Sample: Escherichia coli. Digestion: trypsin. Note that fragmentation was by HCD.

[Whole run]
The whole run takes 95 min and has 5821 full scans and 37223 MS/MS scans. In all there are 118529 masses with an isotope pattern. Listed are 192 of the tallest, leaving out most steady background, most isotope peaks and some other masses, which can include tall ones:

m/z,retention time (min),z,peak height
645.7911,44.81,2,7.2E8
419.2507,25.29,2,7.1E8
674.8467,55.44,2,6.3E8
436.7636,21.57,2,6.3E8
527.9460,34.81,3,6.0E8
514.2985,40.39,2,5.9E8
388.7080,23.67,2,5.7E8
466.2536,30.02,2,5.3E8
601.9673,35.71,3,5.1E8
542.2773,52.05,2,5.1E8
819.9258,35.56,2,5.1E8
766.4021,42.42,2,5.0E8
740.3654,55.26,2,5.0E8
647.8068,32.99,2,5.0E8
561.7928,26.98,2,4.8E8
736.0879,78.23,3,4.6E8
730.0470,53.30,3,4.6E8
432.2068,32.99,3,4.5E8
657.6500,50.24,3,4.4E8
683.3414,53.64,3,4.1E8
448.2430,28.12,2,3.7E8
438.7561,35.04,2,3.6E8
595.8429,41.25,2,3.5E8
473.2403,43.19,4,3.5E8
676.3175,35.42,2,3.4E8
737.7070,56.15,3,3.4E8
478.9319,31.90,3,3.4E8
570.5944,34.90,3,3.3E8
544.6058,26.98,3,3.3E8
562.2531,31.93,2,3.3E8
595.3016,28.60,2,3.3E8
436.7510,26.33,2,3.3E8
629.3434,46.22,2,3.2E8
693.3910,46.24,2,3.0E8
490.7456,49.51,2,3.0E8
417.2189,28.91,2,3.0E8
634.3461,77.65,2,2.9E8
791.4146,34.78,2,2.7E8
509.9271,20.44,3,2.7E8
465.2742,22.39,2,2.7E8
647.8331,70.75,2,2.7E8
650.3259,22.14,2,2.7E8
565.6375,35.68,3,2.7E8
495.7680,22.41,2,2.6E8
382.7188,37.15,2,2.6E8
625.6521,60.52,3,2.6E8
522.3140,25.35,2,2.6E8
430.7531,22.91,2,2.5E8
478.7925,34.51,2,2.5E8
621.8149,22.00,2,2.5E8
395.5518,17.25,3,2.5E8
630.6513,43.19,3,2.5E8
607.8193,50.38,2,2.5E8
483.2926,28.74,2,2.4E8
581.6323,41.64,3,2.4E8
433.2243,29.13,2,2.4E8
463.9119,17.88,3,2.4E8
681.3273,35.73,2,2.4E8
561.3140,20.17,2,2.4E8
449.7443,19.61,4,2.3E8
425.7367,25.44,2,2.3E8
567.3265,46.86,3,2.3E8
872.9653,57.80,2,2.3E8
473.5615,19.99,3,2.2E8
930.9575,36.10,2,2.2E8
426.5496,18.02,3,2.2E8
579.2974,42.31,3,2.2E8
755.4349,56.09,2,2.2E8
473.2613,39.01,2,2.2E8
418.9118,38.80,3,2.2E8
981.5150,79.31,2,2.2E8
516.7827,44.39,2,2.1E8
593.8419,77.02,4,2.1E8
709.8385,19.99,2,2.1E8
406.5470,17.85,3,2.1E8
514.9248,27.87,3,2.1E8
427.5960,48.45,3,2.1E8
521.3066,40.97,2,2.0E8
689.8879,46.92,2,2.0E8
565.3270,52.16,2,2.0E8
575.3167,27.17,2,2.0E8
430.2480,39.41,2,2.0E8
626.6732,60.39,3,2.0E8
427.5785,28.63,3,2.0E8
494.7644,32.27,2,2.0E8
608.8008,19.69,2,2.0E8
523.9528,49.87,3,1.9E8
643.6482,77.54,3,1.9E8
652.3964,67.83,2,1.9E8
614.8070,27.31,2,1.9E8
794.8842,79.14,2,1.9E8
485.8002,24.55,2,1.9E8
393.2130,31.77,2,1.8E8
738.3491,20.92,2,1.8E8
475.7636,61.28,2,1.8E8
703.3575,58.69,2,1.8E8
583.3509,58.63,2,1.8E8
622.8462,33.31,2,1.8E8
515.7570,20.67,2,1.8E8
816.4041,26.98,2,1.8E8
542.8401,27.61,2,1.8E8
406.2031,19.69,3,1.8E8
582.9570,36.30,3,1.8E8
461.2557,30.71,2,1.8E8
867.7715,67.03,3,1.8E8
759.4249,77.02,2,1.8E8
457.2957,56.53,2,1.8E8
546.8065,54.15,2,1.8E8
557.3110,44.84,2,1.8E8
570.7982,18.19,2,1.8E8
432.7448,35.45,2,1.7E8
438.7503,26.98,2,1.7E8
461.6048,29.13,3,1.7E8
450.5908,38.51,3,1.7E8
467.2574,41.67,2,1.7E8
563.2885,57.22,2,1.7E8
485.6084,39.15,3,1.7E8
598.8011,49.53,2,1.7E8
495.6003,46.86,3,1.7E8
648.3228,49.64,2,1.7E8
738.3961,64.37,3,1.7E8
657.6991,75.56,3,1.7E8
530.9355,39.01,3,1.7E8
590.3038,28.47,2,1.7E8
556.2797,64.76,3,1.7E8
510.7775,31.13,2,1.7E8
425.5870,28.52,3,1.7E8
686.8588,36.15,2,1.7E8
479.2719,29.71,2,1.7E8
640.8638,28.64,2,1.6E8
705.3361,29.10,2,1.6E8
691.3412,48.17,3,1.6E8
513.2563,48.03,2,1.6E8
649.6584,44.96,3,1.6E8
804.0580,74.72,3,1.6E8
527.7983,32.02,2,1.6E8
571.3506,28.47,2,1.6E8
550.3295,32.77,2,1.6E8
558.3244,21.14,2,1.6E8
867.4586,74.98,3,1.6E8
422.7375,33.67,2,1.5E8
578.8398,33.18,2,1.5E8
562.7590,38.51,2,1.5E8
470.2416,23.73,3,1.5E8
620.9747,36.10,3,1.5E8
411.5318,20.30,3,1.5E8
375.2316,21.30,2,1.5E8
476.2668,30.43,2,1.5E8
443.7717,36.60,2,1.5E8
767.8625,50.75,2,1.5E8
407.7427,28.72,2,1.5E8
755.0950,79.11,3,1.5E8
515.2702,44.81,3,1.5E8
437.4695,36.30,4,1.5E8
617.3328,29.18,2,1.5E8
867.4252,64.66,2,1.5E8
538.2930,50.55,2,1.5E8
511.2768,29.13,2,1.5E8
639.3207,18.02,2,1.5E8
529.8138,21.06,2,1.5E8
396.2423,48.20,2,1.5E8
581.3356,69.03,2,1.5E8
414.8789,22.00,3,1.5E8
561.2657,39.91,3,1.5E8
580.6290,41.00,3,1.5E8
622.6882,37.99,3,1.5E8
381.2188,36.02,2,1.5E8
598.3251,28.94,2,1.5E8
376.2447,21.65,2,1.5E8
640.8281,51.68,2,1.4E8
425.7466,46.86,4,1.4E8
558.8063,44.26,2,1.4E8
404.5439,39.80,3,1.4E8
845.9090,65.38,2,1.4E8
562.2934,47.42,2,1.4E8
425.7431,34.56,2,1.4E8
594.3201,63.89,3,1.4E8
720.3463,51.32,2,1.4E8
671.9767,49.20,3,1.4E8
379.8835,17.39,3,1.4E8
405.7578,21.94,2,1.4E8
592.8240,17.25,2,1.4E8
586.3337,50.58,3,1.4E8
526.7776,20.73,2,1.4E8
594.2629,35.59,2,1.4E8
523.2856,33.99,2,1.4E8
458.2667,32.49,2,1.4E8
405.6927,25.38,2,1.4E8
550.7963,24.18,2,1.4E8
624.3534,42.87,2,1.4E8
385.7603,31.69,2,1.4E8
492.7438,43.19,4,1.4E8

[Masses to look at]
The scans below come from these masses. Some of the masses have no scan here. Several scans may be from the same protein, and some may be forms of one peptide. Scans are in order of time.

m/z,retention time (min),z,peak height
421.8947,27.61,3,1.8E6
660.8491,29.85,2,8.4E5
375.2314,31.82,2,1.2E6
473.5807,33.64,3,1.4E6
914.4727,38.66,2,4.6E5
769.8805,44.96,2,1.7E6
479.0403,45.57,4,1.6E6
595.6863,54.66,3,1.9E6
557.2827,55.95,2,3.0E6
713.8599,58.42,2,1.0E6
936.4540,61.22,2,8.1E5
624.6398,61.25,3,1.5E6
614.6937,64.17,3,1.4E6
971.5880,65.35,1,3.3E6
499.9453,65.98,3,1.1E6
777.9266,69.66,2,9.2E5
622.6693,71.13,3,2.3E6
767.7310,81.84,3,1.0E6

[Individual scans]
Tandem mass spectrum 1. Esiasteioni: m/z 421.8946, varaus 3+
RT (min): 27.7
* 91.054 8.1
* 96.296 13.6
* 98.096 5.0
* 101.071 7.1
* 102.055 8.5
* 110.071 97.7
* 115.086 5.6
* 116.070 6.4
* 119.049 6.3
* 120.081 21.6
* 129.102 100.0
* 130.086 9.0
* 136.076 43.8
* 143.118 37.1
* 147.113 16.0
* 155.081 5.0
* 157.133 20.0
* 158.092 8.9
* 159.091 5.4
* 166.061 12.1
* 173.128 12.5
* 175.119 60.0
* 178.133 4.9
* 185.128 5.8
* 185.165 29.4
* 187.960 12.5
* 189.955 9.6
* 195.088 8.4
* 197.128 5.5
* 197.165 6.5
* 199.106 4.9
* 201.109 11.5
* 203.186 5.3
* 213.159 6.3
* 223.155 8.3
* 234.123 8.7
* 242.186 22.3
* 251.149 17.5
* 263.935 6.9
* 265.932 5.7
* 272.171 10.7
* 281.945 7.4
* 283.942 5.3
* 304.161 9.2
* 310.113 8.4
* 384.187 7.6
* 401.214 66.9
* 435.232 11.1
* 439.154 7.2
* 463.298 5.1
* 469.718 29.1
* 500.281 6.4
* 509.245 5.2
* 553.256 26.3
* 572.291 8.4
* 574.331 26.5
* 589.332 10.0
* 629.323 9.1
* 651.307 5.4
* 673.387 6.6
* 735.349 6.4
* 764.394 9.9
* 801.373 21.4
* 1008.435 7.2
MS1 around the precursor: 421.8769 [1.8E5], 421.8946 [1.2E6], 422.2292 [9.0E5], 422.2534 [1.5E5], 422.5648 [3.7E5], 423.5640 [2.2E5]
Match: LVLHGDEVPER
Confidence: almost certain, 99%
From: Glutathione S-transferase YfcF (yfcF, P77544)
What each peak is:
y1: 175.119
y2: 304.161
y3: 401.214
y3++: 201.109
y4: 500.281
y5: 629.323
y7: 801.373
y8++: 469.718
b2: 213.159
b4: 463.298
b7: 764.394
y1-NH3: 158.092
y3-NH3: 384.187
a2: 185.165
internal-HGD: 310.113
internal-HGDE: 439.154
imm(E): 102.055
imm(H): 110.071

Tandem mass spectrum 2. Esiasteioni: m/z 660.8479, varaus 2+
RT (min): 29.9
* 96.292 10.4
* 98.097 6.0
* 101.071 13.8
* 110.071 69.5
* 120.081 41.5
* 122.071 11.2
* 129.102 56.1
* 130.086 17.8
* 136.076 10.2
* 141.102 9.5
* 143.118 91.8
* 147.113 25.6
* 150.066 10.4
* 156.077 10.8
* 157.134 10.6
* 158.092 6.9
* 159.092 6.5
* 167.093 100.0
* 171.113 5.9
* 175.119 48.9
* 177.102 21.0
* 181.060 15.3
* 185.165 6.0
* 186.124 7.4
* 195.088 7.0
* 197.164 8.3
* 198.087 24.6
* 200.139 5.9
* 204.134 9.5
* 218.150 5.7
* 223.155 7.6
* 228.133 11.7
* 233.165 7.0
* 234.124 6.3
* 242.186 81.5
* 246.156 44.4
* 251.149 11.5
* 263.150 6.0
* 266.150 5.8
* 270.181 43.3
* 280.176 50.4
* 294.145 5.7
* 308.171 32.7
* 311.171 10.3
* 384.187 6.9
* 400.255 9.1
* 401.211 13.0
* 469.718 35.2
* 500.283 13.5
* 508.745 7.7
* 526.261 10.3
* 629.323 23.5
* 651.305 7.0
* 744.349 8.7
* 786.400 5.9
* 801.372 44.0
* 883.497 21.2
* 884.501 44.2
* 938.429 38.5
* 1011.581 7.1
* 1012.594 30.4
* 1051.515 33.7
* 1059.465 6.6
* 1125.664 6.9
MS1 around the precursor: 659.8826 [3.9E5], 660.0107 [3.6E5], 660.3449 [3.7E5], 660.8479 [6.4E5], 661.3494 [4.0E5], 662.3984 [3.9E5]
Compared with scan 1, this peptide measures about 57.02 Da heavier. Recurring here: scan 1's y1, y3, y4, y5, y7 and y8++. Shifted by that mass: scan 1's b2 to 270.181.
Match: (+57.02)-LVLHGDEVPER
Confidence: highly likely, 85%
From: Glutathione S-transferase YfcF (yfcF, P77544)
What each peak is:
y1: 175.119
y3: 401.211
y4: 500.283
y5: 629.323
y6: 744.349
y7: 801.372
y8: 938.429
y8++: 469.718
y9: 1051.515
y9++: 526.261
b1: 171.113
b2: 270.181
y1-NH3: 158.092
y3-NH3: 384.187
a1: 143.118
a2: 242.186
internal-HG-CO: 167.093
internal-HG: 195.088
internal-LH-CO: 223.155
internal-LH: 251.149
internal-LHG: 308.171
imm(H): 110.071

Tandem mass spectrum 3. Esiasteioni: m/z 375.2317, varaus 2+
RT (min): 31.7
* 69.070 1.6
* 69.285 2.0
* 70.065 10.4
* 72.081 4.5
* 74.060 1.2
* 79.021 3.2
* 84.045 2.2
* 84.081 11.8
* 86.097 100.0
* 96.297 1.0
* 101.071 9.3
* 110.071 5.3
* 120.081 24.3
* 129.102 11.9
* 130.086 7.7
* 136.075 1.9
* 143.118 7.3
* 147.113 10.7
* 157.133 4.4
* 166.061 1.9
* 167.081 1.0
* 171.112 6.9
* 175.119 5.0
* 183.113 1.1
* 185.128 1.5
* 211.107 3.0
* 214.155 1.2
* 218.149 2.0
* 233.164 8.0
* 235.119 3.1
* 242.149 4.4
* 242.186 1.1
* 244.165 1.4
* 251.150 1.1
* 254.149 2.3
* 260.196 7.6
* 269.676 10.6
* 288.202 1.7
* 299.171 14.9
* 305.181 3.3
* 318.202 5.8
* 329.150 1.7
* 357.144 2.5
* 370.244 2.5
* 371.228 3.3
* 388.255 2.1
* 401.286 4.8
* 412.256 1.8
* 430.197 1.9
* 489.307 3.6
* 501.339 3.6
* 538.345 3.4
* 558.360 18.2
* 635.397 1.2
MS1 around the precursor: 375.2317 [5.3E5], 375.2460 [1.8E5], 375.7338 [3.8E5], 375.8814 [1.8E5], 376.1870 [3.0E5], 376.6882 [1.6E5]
Match: FIALSAK
Confidence: highly likely, 95%
From: Glutathione S-transferase YfcF (yfcF, P77544)
What each peak is:
y1: 147.113
y2: 218.149
y3: 305.181
y5: 489.307
y1-H2O: 129.102
y1-NH3: 130.086
a2: 233.164
internal-IA-CO: 157.133
internal-IA: 185.128
imm(K-NH3): 84.081
imm(L/I): 86.097
imm(F): 120.081

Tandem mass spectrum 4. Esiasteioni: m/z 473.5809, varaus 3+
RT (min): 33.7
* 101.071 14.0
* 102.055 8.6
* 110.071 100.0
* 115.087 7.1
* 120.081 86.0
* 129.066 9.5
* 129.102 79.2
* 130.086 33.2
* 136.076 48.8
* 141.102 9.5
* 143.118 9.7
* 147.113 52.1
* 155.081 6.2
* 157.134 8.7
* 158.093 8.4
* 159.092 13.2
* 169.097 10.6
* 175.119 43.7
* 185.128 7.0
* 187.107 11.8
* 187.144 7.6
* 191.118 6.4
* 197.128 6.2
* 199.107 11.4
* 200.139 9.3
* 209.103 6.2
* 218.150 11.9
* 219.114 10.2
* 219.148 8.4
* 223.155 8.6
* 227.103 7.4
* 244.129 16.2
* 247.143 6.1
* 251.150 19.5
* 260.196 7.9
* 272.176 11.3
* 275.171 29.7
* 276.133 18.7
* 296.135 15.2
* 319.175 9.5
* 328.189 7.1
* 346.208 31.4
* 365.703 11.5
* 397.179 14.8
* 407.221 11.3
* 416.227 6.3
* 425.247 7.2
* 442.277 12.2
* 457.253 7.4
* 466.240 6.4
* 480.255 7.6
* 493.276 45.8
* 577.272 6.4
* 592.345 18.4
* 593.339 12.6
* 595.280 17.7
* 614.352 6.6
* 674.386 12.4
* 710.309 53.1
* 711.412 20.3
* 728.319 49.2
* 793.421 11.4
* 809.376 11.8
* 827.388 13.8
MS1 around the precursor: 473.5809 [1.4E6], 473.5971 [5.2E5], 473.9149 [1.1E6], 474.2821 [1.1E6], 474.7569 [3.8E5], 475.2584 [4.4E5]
Match: EERPTDVVFAGAK
Confidence: almost certain, 99%
From: Glutathione S-transferase YfcF (yfcF, P77544)
What each peak is:
y1: 147.113
y2: 218.150
y3: 275.171
y4: 346.208
y5: 493.276
y5++: 247.143
y6: 592.345
b6: 728.319
b7: 827.388
y1-H2O: 129.102
y1-NH3: 130.086
y2-H2O: 200.139
y7-NH3: 674.386
b3-H2O: 397.179
b5-H2O: 595.280
b6-H2O: 710.309
b7-H2O: 809.376
a1: 102.055
internal-AG-CO: 101.071
internal-AG: 129.066
internal-FA-CO: 191.118
internal-PT: 199.107
internal-FA: 219.114
internal-FAG: 276.133
imm(F): 120.081

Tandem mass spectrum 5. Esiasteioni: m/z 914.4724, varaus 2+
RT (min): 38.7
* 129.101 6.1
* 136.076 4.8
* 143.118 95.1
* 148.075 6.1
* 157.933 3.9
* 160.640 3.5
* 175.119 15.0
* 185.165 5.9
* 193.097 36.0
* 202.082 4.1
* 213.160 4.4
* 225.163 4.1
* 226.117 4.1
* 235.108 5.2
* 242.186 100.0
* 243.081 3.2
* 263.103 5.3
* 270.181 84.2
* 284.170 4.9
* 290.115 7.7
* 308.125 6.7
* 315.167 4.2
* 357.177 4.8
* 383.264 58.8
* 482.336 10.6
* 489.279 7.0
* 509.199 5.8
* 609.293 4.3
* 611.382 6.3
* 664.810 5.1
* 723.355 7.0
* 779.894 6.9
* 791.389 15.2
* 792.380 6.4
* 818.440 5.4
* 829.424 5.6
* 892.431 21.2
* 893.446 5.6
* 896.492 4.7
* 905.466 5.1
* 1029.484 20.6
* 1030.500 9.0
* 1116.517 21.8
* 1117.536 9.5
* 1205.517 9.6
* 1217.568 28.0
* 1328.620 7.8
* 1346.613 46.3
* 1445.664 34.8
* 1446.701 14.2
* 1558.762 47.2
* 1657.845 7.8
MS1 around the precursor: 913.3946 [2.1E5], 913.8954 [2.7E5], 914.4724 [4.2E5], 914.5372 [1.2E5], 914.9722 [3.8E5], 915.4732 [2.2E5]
Match: (+57.02)-IVLVETSHTGNMGSVAR
Confidence: highly likely, 85%
From: tRNA (cytidine/uridine-2'-O-)-methyltransferase TrmJ (trmJ, Q8XA83)
What each peak is:
y1: 175.119
y5: 489.279
y8: 791.389
y9: 892.431
y10: 1029.484
y11: 1116.517
y12: 1217.568
y12++: 609.293
y13: 1346.613
y14: 1445.664
y14++: 723.355
y15: 1558.762
y15++: 779.894
y16: 1657.845
y16++: 829.424
b2: 270.181
b3: 383.264
b4: 482.336
b5: 611.382
y13-H2O: 1328.620
y13-H2O++: 664.810
a1: 143.118
a2: 242.186
p-H2O++: 905.466
internal-VL-CO: 185.165
internal-VL: 213.160
internal-GSVA: 315.167

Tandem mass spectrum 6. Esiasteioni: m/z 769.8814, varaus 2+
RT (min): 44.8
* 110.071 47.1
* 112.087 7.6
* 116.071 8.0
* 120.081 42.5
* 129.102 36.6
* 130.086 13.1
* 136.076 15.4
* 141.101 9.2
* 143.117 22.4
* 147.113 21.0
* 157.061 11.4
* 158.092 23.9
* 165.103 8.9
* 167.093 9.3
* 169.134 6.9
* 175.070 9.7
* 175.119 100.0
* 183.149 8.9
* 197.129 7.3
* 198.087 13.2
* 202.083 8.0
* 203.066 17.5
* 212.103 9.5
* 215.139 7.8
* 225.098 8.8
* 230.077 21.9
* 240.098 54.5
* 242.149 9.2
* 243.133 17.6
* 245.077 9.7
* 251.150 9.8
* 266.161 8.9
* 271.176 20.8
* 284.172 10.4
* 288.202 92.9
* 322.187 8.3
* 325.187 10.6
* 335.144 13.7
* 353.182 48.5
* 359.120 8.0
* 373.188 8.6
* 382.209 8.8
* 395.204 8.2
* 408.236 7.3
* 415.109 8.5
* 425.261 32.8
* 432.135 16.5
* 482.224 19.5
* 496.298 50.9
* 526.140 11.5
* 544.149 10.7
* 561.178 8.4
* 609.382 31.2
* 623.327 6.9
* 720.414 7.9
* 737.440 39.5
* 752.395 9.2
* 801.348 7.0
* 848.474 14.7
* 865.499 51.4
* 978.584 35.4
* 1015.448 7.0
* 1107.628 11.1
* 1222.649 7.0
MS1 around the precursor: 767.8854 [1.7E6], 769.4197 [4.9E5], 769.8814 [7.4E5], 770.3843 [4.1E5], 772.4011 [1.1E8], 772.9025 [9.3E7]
Match: SDNDELQQIAHLR
Confidence: almost certain, 99%
From: Pyridoxine/pyridoxamine 5'-phosphate oxidase (pdxH, Q8X647)
What each peak is:
y1: 175.119
y2: 288.202
y3: 425.261
y4: 496.298
y5: 609.382
y6: 737.440
y7: 865.499
y8: 978.584
y9: 1107.628
y10: 1222.649
b2: 203.066
b4: 432.135
b5: 561.178
y1-NH3: 158.092
y2-NH3: 271.176
y3-NH3: 408.236
y6-NH3: 720.414
y7-NH3: 848.474
b4-NH3: 415.109
b5-NH3: 544.149
a2: 175.070
internal-DN-CO: 202.083
internal-EL-CO: 215.139
internal-DN: 230.077
internal-LQ: 242.149
internal-EL: 243.133
internal-DE: 245.077
internal-HL: 251.150
internal-IAH: 322.187
internal-NDE: 359.120
imm(H): 110.071
imm(R-NH3): 112.087

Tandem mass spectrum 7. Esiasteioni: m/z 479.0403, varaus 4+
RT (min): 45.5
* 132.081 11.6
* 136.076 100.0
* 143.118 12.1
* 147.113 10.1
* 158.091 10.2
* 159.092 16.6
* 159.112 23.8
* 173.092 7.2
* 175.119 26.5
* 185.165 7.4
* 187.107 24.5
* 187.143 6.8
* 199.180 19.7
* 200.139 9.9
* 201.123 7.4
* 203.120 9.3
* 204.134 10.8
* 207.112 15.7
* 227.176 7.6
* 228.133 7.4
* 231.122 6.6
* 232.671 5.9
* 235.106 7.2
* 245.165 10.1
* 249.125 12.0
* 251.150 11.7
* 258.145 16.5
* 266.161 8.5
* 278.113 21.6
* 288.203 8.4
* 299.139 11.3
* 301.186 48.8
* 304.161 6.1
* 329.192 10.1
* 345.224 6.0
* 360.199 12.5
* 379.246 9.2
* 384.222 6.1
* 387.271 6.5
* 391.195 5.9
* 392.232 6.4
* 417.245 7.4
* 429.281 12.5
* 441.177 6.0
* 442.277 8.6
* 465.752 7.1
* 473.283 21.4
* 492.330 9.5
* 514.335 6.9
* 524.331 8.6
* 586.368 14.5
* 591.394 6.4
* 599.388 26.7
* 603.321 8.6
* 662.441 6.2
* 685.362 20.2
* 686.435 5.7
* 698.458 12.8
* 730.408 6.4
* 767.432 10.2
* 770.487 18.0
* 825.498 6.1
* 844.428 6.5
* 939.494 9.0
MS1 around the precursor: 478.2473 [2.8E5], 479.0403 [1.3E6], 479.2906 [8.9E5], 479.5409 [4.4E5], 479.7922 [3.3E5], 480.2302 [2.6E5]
Match: KHLLVAYYNLVGIKPGK
Confidence: almost certain, 99%
From: Regulator of sigma D (rsd, P0AFX5)
What each peak is:
y1: 147.113
y2: 204.134
y3: 301.186
y4: 429.281
y6: 599.388
y7: 698.458
b2: 266.161
b3: 379.246
b4: 492.330
b5: 591.394
b6: 662.441
b7: 825.498
y2-NH3: 187.107
internal-NLVG: 384.222
internal-YNL: 391.195
internal-YYN: 441.177
imm(Y): 136.076
Probably mixed in: SVALILAGGR/2 at m/z 478.80, with y1 175.119, b3 258.145, y4 360.199, y5 473.283, y6 586.368, y8 770.487

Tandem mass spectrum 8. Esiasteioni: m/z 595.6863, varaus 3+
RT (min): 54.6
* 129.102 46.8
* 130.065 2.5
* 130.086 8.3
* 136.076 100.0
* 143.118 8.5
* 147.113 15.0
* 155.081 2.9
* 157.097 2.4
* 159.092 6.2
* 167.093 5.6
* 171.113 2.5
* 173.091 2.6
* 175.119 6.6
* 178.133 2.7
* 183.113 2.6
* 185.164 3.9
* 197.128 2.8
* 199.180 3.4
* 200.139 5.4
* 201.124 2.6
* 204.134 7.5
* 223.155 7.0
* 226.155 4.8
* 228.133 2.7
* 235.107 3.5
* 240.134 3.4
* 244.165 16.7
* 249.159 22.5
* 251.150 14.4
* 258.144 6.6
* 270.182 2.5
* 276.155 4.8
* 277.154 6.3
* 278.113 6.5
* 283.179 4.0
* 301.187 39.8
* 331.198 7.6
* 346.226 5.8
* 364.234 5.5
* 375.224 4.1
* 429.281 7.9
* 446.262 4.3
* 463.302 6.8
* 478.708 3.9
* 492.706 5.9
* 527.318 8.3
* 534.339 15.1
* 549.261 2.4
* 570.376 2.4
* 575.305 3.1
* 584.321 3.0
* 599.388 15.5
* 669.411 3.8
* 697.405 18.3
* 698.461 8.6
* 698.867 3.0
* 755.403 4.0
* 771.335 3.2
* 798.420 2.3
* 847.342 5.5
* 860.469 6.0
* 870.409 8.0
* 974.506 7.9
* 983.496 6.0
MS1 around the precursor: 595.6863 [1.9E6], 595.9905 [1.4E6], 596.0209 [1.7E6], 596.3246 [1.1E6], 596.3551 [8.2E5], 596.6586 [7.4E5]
Relative to scan 7, this peptide measures about 128.10 Da lighter. The peaks in common include scan 7's y1, y2, y3, y4, y6 and y7. Shifted by that mass: that scan's b3 to 251.150 (b2 here), b4 to 364.234 (b3 here), b5 to 463.302 (b4 here), b6 to 534.339 (b5 here), b7 to 697.405 (b6 here).
Match: HLLVAYYNLVGIKPGK
Confidence: almost certain, 99%
From: Regulator of sigma D (rsd, P0AFX5)
What each peak is:
y1: 147.113
y2: 204.134
y3: 301.187
y4: 429.281
y6: 599.388
y7: 698.461
b2: 251.150
b3: 364.234
b4: 463.302
b5: 534.339
b6: 697.405
b7: 860.469
b8: 974.506
y1-H2O: 129.102
y1-NH3: 130.086
y3-H2O: 283.179
b3-H2O: 346.226
a2: 223.155
a6: 669.411
internal-VA-CO: 143.118
internal-PG: 155.081
internal-VG: 157.097
internal-VA: 171.113
internal-NL-CO: 200.139
internal-KP: 226.155
internal-NL: 228.133
internal-AY: 235.107
internal-LVG: 270.182
internal-YN: 278.113
imm(Y): 136.076

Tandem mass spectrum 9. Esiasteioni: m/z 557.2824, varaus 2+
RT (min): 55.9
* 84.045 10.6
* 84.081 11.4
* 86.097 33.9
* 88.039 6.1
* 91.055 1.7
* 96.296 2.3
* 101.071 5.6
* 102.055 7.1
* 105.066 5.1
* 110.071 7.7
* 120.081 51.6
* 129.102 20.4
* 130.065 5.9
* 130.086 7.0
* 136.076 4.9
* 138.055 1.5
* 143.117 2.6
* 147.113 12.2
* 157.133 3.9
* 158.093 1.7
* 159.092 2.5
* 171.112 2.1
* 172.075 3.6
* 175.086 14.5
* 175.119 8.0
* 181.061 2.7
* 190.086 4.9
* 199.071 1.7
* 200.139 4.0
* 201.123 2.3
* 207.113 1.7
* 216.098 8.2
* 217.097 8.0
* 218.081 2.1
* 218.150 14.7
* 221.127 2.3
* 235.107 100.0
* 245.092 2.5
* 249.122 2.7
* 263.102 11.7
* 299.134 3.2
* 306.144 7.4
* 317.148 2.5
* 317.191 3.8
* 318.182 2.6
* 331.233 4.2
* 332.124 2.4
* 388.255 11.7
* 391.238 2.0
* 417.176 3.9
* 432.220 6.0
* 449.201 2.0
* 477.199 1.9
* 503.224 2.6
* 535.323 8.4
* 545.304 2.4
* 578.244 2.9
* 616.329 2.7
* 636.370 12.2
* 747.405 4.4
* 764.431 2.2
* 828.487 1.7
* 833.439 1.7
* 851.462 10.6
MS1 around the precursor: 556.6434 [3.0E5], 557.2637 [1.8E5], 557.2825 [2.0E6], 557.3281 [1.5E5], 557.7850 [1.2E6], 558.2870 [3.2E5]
Match: DFSQTFGLAK
Confidence: almost certain, 99%
From: Uncharacterized protein YhcO (yhcO, P64618)
What each peak is:
y1: 147.113
y2: 218.150
y3: 331.233
y4: 388.255
y5: 535.323
y6: 636.370
y7: 764.431
y8: 851.462
b2: 263.102
y1-H2O: 129.102
y1-NH3: 130.086
y2-H2O: 200.139
y2-NH3: 201.123
y7-NH3: 747.405
b2-H2O: 245.092
b3-H2O: 332.124
a1: 88.039
a2: 235.107
internal-GL-CO: 143.117
internal-GL: 171.112
internal-SQ: 216.098
internal-TF-CO: 221.127
internal-TF: 249.122
internal-SQT-H2O: 299.134
internal-TFG: 306.144
internal-SQT: 317.148
internal-FGL: 318.182
imm(Q-NH3): 84.045
imm(K-NH3): 84.081
imm(L/I): 86.097
imm(Q): 101.071
imm(F): 120.081

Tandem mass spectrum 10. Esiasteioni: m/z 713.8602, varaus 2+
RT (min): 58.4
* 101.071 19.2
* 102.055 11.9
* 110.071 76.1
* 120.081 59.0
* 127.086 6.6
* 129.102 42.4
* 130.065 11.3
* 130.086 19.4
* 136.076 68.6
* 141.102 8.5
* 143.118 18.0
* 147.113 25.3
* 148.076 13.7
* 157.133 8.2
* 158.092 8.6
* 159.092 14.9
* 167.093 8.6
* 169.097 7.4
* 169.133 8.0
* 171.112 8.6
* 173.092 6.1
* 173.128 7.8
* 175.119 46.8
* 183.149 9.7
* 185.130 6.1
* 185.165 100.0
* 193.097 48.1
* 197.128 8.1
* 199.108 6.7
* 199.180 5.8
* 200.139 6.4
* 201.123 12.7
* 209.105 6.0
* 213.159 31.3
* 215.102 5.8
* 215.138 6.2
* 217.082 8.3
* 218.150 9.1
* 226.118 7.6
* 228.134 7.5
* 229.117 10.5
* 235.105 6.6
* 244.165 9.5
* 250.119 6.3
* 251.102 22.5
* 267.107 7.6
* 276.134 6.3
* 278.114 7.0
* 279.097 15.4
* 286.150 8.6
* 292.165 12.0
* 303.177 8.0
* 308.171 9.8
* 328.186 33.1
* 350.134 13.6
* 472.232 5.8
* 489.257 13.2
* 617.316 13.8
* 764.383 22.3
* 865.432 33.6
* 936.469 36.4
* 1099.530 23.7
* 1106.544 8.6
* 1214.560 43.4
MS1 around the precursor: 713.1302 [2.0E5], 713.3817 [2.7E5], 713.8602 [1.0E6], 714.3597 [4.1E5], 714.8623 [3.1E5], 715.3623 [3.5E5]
Match: LVDYATFQWQR
Confidence: almost certain, 99%
From: Glutathione S-transferase YfcF (yfcF, P77544)
What each peak is:
y1: 175.119
y2: 303.177
y3: 489.257
y4: 617.316
y5: 764.383
y6: 865.432
y7: 936.469
y8: 1099.530
y9: 1214.560
b2: 213.159
b3: 328.186
y1-NH3: 158.092
y2-NH3: 286.150
y3-NH3: 472.232
a2: 185.165
internal-AT: 173.092
internal-VD: 215.102
internal-DY-CO: 251.102
internal-FQ: 276.134
internal-DY: 279.097
internal-DYA: 350.134
imm(Q): 101.071
imm(F): 120.081
imm(Y): 136.076
imm(W): 159.092

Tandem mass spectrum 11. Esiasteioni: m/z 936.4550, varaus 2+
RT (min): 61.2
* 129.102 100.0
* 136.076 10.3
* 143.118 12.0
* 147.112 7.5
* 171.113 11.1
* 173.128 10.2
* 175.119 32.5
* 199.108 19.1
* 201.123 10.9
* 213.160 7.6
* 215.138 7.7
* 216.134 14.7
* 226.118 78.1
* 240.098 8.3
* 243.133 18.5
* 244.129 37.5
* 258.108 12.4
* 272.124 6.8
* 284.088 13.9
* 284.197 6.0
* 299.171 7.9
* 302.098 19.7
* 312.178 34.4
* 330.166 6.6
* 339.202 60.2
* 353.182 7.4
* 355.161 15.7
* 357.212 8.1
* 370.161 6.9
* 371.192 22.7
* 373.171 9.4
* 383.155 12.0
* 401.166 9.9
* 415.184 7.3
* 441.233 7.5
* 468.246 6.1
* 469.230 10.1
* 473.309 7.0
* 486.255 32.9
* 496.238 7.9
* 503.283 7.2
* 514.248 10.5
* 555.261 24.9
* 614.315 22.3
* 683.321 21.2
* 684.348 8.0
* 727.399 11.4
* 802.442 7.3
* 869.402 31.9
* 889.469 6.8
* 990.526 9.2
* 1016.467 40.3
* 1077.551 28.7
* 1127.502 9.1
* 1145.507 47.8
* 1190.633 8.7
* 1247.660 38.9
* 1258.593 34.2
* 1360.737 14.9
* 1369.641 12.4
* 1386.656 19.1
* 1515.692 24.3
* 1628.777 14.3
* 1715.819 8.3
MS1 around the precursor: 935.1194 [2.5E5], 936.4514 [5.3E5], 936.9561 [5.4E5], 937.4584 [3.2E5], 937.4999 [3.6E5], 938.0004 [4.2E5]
Match: (+57.02)-VSLEQIEFWQGGEHR
Confidence: highly likely, 85%
From: Pyridoxine/pyridoxamine 5'-phosphate oxidase (pdxH, Q8X647)
What each peak is:
y1: 175.119
y2: 312.178
y5: 555.261
y6: 683.321
y7: 869.402
y8: 1016.467
y9: 1145.507
y10: 1258.593
y11: 1386.656
y12: 1515.692
y13: 1628.777
y14: 1715.819
b2: 244.129
b3: 357.212
b4: 486.255
b5: 614.315
b6: 727.399
y9-H2O: 1127.502
y11-NH3: 1369.641
b2-H2O: 226.118
b3-H2O: 339.202
b4-H2O: 468.246
a1: 129.102
a2: 216.134
internal-SL-CO: 173.128
internal-SL: 201.123
internal-LE-CO: 215.138
internal-EQ-H2O: 240.098
internal-LE: 243.133
internal-EQ: 258.108
internal-SLE: 330.166
internal-LEQ-H2O: 353.182
internal-LEQ: 371.192

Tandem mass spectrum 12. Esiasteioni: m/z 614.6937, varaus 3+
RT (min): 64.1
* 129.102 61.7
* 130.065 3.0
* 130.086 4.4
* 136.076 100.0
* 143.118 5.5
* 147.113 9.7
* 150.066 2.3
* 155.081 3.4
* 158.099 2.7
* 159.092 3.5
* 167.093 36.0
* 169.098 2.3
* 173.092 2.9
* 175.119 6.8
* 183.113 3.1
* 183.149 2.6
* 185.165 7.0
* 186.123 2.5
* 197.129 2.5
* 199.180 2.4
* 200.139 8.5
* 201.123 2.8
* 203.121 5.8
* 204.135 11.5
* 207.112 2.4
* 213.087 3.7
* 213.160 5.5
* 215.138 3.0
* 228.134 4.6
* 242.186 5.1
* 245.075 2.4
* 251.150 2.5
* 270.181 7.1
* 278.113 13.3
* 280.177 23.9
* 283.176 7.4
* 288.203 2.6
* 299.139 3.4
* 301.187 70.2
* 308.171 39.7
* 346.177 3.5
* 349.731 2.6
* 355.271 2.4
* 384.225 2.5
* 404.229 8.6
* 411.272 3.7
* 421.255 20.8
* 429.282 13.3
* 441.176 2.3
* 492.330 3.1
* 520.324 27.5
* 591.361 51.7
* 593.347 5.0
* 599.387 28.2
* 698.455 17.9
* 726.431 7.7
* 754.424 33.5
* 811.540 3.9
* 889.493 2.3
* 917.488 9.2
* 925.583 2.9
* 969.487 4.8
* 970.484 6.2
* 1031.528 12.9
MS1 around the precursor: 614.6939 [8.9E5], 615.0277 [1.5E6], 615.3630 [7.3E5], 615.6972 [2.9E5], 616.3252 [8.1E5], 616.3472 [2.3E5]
Match: (+57.02)-HLLVAYYNLVGIKPGK
Confidence: about even, 50%
Close rivals: H(+57.02)LLVAYYNLVGIKPGK (less likely, 25%)
From: Regulator of sigma D (rsd, P0AFX5), if the peptide is right
What each peak is under the best match:
y1: 147.113
y2: 204.135
y3: 301.187
y4: 429.282
y6: 599.387
y7: 698.455
y7++: 349.731
y8: 811.540
y9: 925.583
b2: 308.171
b3: 421.255
b4: 520.324
b5: 591.361
b6: 754.424
b7: 917.488
b8: 1031.528
y1-H2O: 129.102
y1-NH3: 130.086
y2-H2O: 186.123
y3-H2O: 283.176
y4-H2O: 411.272
a1: 167.093
a2: 280.177
a4: 492.330
a6: 726.431
a7: 889.493
internal-PG: 155.081
internal-LV-CO: 185.165
internal-NL-CO: 200.139
internal-LV: 213.160
internal-NL: 228.134
internal-IK: 242.186
internal-LVG: 270.181
internal-YN: 278.113
internal-NLVG: 384.225
internal-YYN: 441.176
imm(Y): 136.076

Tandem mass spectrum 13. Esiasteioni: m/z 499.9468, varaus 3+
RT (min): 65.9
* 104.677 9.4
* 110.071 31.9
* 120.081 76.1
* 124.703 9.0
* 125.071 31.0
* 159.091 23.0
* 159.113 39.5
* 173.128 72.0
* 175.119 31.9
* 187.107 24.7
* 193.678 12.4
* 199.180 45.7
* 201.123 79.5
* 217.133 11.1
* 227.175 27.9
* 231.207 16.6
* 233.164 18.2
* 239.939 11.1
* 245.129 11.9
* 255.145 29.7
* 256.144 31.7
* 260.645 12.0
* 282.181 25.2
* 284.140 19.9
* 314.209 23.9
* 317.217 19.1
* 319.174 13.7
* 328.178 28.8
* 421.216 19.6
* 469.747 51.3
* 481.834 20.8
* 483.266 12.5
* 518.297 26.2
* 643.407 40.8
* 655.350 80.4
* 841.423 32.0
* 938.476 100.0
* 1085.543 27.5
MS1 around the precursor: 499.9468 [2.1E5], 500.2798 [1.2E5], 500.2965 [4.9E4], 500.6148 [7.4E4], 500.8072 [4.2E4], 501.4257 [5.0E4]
Match: VSLLFPWHTLER
Confidence: almost certain, 99%
From: Pyridoxine/pyridoxamine 5'-phosphate oxidase (pdxH, Q8X647)
What each peak is:
y1: 175.119
y4: 518.297
y5: 655.350
y5++: 328.178
y6: 841.423
y6++: 421.216
y7: 938.476
y7++: 469.747
y8: 1085.543
b2: 187.107
y5-H2O++: 319.174
b3-H2O: 282.181
a2: 159.113
internal-SL-CO: 173.128
internal-LL-CO: 199.180
internal-SL: 201.123
internal-FP-CO: 217.133
internal-LL: 227.175
internal-FP: 245.129
internal-PW-CO: 256.144
internal-PW: 284.140
internal-SLL: 314.209
imm(H): 110.071
imm(F): 120.081
imm(W): 159.091

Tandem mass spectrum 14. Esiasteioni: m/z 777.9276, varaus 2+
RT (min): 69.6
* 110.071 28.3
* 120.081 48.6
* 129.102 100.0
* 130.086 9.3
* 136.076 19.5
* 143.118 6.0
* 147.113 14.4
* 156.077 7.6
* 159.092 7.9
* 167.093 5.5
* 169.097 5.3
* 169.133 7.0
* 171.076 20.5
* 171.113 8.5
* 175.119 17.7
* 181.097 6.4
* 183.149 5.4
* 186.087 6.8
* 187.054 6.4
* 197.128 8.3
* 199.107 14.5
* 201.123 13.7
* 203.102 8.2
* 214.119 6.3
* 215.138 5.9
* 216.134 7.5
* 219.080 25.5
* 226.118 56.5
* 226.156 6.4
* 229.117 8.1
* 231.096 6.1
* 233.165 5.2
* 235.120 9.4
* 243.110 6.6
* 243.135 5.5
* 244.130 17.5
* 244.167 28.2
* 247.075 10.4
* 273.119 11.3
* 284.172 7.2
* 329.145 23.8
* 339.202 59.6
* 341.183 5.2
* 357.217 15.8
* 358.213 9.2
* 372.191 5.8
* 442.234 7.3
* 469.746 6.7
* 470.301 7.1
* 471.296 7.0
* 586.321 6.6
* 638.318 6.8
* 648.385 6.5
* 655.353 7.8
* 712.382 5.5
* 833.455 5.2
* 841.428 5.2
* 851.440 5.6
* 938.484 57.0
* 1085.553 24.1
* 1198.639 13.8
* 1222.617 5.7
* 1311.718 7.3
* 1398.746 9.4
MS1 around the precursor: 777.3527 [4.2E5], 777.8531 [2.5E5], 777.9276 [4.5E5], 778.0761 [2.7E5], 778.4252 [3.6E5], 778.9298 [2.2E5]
Compared with scan 13, the neutral mass is about 57.02 Da heavier. Shared peaks include scan 13's y1, y5, y6, y7, y7++ and y8. Shifted by that mass: that scan's b2 to 244.130.
Match: (+57.02)-VSLLFPWHTLER
Confidence: more likely than not, 80%
From: Pyridoxine/pyridoxamine 5'-phosphate oxidase (pdxH, Q8X647), if the peptide is right
What each peak is:
y1: 175.119
y5: 655.353
y6: 841.428
y7: 938.484
y7++: 469.746
y8: 1085.553
y9: 1198.639
y10: 1311.718
y11: 1398.746
b2: 244.130
b3: 357.217
b4: 470.301
y5-NH3: 638.318
b2-H2O: 226.118
b3-H2O: 339.202
a1: 129.102
a2: 216.134
internal-TL-H2O: 197.128
internal-SL: 201.123
internal-TL: 215.138
internal-LE: 243.135
internal-LFP: 358.213
internal-LLFP: 471.296
imm(H): 110.071
imm(F): 120.081
imm(W): 159.092

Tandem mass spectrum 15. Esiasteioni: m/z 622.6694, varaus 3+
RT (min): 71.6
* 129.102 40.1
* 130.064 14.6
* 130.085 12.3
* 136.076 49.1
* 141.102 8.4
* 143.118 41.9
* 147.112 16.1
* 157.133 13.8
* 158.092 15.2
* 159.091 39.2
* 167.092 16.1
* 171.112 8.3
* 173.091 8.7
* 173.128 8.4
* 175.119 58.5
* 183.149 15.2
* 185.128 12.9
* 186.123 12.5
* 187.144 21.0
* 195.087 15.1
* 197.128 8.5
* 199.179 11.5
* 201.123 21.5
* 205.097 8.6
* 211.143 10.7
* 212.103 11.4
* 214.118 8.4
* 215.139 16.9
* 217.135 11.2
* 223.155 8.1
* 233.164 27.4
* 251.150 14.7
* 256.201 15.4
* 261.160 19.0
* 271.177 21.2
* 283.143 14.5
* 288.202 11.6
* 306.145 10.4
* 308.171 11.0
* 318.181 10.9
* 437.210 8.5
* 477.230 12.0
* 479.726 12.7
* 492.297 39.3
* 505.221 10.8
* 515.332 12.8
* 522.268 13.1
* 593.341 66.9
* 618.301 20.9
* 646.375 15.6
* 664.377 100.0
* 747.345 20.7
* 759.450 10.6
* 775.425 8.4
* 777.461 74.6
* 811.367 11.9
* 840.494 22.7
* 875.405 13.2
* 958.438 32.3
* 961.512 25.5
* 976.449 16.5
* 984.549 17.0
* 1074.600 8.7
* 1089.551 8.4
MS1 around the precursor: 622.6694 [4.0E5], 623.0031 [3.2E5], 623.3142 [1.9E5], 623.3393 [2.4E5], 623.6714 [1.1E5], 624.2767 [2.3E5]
Match: FYGHLEQTLLATGFIR
Confidence: almost certain, 99%
From: tRNA (cytidine/uridine-2'-O-)-methyltransferase TrmJ (trmJ, Q8XA83)
What each peak is:
y1: 175.119
y2: 288.202
y4: 492.297
y5: 593.341
y6: 664.377
y7: 777.461
b4: 505.221
b5: 618.301
b6: 747.345
b7: 875.405
b8: 976.449
y1-NH3: 158.092
y2-NH3: 271.177
y6-H2O: 646.375
y7-H2O: 759.450
b8-H2O: 958.438
b8-H2O++: 479.726
a2: 283.143
internal-LA-CO: 157.133
internal-GH-CO: 167.092
internal-AT: 173.091
internal-LA: 185.128
internal-TL-CO: 187.144
internal-GH: 195.087
internal-TL-H2O: 197.128
internal-GF: 205.097
internal-TL: 215.139
internal-HL-CO: 223.155
internal-FI-CO: 233.164
internal-HL: 251.150
internal-FI: 261.160
internal-TGF: 306.145
internal-GHL: 308.171
internal-GFI: 318.181
imm(Y): 136.076

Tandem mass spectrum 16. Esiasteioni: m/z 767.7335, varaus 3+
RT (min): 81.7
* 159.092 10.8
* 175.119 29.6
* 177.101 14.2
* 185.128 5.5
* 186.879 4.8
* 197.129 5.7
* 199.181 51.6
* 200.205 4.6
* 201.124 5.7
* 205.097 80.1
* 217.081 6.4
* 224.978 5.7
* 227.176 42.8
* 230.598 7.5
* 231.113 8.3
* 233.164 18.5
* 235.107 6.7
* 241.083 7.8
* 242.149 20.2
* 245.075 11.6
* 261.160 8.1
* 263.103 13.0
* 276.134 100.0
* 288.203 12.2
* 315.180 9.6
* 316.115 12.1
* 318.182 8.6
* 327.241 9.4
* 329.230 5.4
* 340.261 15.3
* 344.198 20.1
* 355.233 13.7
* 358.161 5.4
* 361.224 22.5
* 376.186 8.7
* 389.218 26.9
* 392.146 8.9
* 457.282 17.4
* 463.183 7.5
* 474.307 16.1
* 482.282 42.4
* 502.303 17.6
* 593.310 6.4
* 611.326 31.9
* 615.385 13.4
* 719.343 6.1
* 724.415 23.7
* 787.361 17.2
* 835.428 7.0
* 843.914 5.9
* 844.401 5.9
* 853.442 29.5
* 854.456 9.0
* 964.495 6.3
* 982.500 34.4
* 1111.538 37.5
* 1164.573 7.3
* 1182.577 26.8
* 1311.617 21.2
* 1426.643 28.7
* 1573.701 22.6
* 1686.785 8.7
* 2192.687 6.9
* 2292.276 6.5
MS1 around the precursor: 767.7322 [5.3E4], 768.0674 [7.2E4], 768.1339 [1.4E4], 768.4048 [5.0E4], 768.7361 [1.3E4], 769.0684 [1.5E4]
Match: FGALILLFDEAEEELEGHLR
Confidence: almost certain, 99%
From: Uncharacterized protein YhcO (yhcO, P64618)
What each peak is:
y1: 175.119
y2: 288.203
y4: 482.282
y5: 611.326
y6: 724.415
y7: 853.442
y8: 982.500
y9: 1111.538
y10: 1182.577
y11: 1311.617
y12: 1426.643
y13: 1573.701
y13++: 787.361
y14: 1686.785
y14++: 843.914
b2: 205.097
b3: 276.134
b4: 389.218
b5: 502.303
b6: 615.385
y5-H2O: 593.310
y8-H2O: 964.495
y10-H2O: 1164.573
a2: 177.101
a4: 361.224
a5: 474.307
internal-AL: 185.128
internal-LI-CO: 199.181
internal-DE-CO: 217.081
internal-LI: 227.176
internal-LF-CO: 233.164
internal-FD-CO: 235.107
internal-GAL: 242.149
internal-DE: 245.075
internal-LF: 261.160
internal-FD: 263.103
internal-DEA: 316.115
internal-LIL: 340.261
internal-GALI: 355.233
internal-LFD: 376.186
internal-FDE: 392.146
internal-FDEA: 463.183

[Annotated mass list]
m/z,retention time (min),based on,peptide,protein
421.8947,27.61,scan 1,LVLHGDEVPER,yfcF
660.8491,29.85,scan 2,(+57.02)-LVLHGDEVPER,yfcF
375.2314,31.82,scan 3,FIALSAK,yfcF
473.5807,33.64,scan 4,EERPTDVVFAGAK,yfcF
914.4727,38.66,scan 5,(+57.02)-IVLVETSHTGNMGSVAR,trmJ
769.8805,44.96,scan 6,SDNDELQQIAHLR,pdxH
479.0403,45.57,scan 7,KHLLVAYYNLVGIKPGK,rsd
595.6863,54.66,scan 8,HLLVAYYNLVGIKPGK,rsd
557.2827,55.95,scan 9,DFSQTFGLAK,yhcO
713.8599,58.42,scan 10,LVDYATFQWQR,yfcF
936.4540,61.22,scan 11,(+57.02)-VSLEQIEFWQGGEHR,pdxH
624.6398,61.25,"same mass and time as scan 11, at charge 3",(+57.02)-VSLEQIEFWQGGEHR,pdxH
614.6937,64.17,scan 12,(+57.02)-HLLVAYYNLVGIKPGK (only a guess),"rsd, if the peptide is right"
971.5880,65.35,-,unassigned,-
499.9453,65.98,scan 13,VSLLFPWHTLER,pdxH
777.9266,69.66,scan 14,(+57.02)-VSLLFPWHTLER (uncertain),"pdxH, if the peptide is right"
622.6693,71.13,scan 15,FYGHLEQTLLATGFIR,trmJ
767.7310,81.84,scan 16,FGALILLFDEAEEELEGHLR,yhcO

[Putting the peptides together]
- Scans 1, 2, 3, 4 and 10: 4 peptides of Glutathione S-transferase YfcF (yfcF, P77544). These scans cover residues 118-130, 178-199 and 205-211 of its 214 residues.
- Scans 5 and 15: 2 peptides of tRNA (cytidine/uridine-2'-O-)-methyltransferase TrmJ (trmJ, Q8XA83). These scans cover residues 7-23 and 186-201 of its 245 residues.
- Scans 6, 11 and 13: 3 peptides of Pyridoxine/pyridoxamine 5'-phosphate oxidase (pdxH, Q8X647). These scans cover residues 2-14, 99-110 and 183-197 of its 218 residues. Scan 14 may belong here too.
- Scans 7 and 8: 2 peptides of Regulator of sigma D (rsd, P0AFX5). These scans cover residues 27-43 of its 158 residues. Scan 12 may belong here too.
- Scans 9 and 16: 2 peptides of Uncharacterized protein YhcO (yhcO, P64618). These scans cover residues 20-29 and 66-85 of its 90 residues.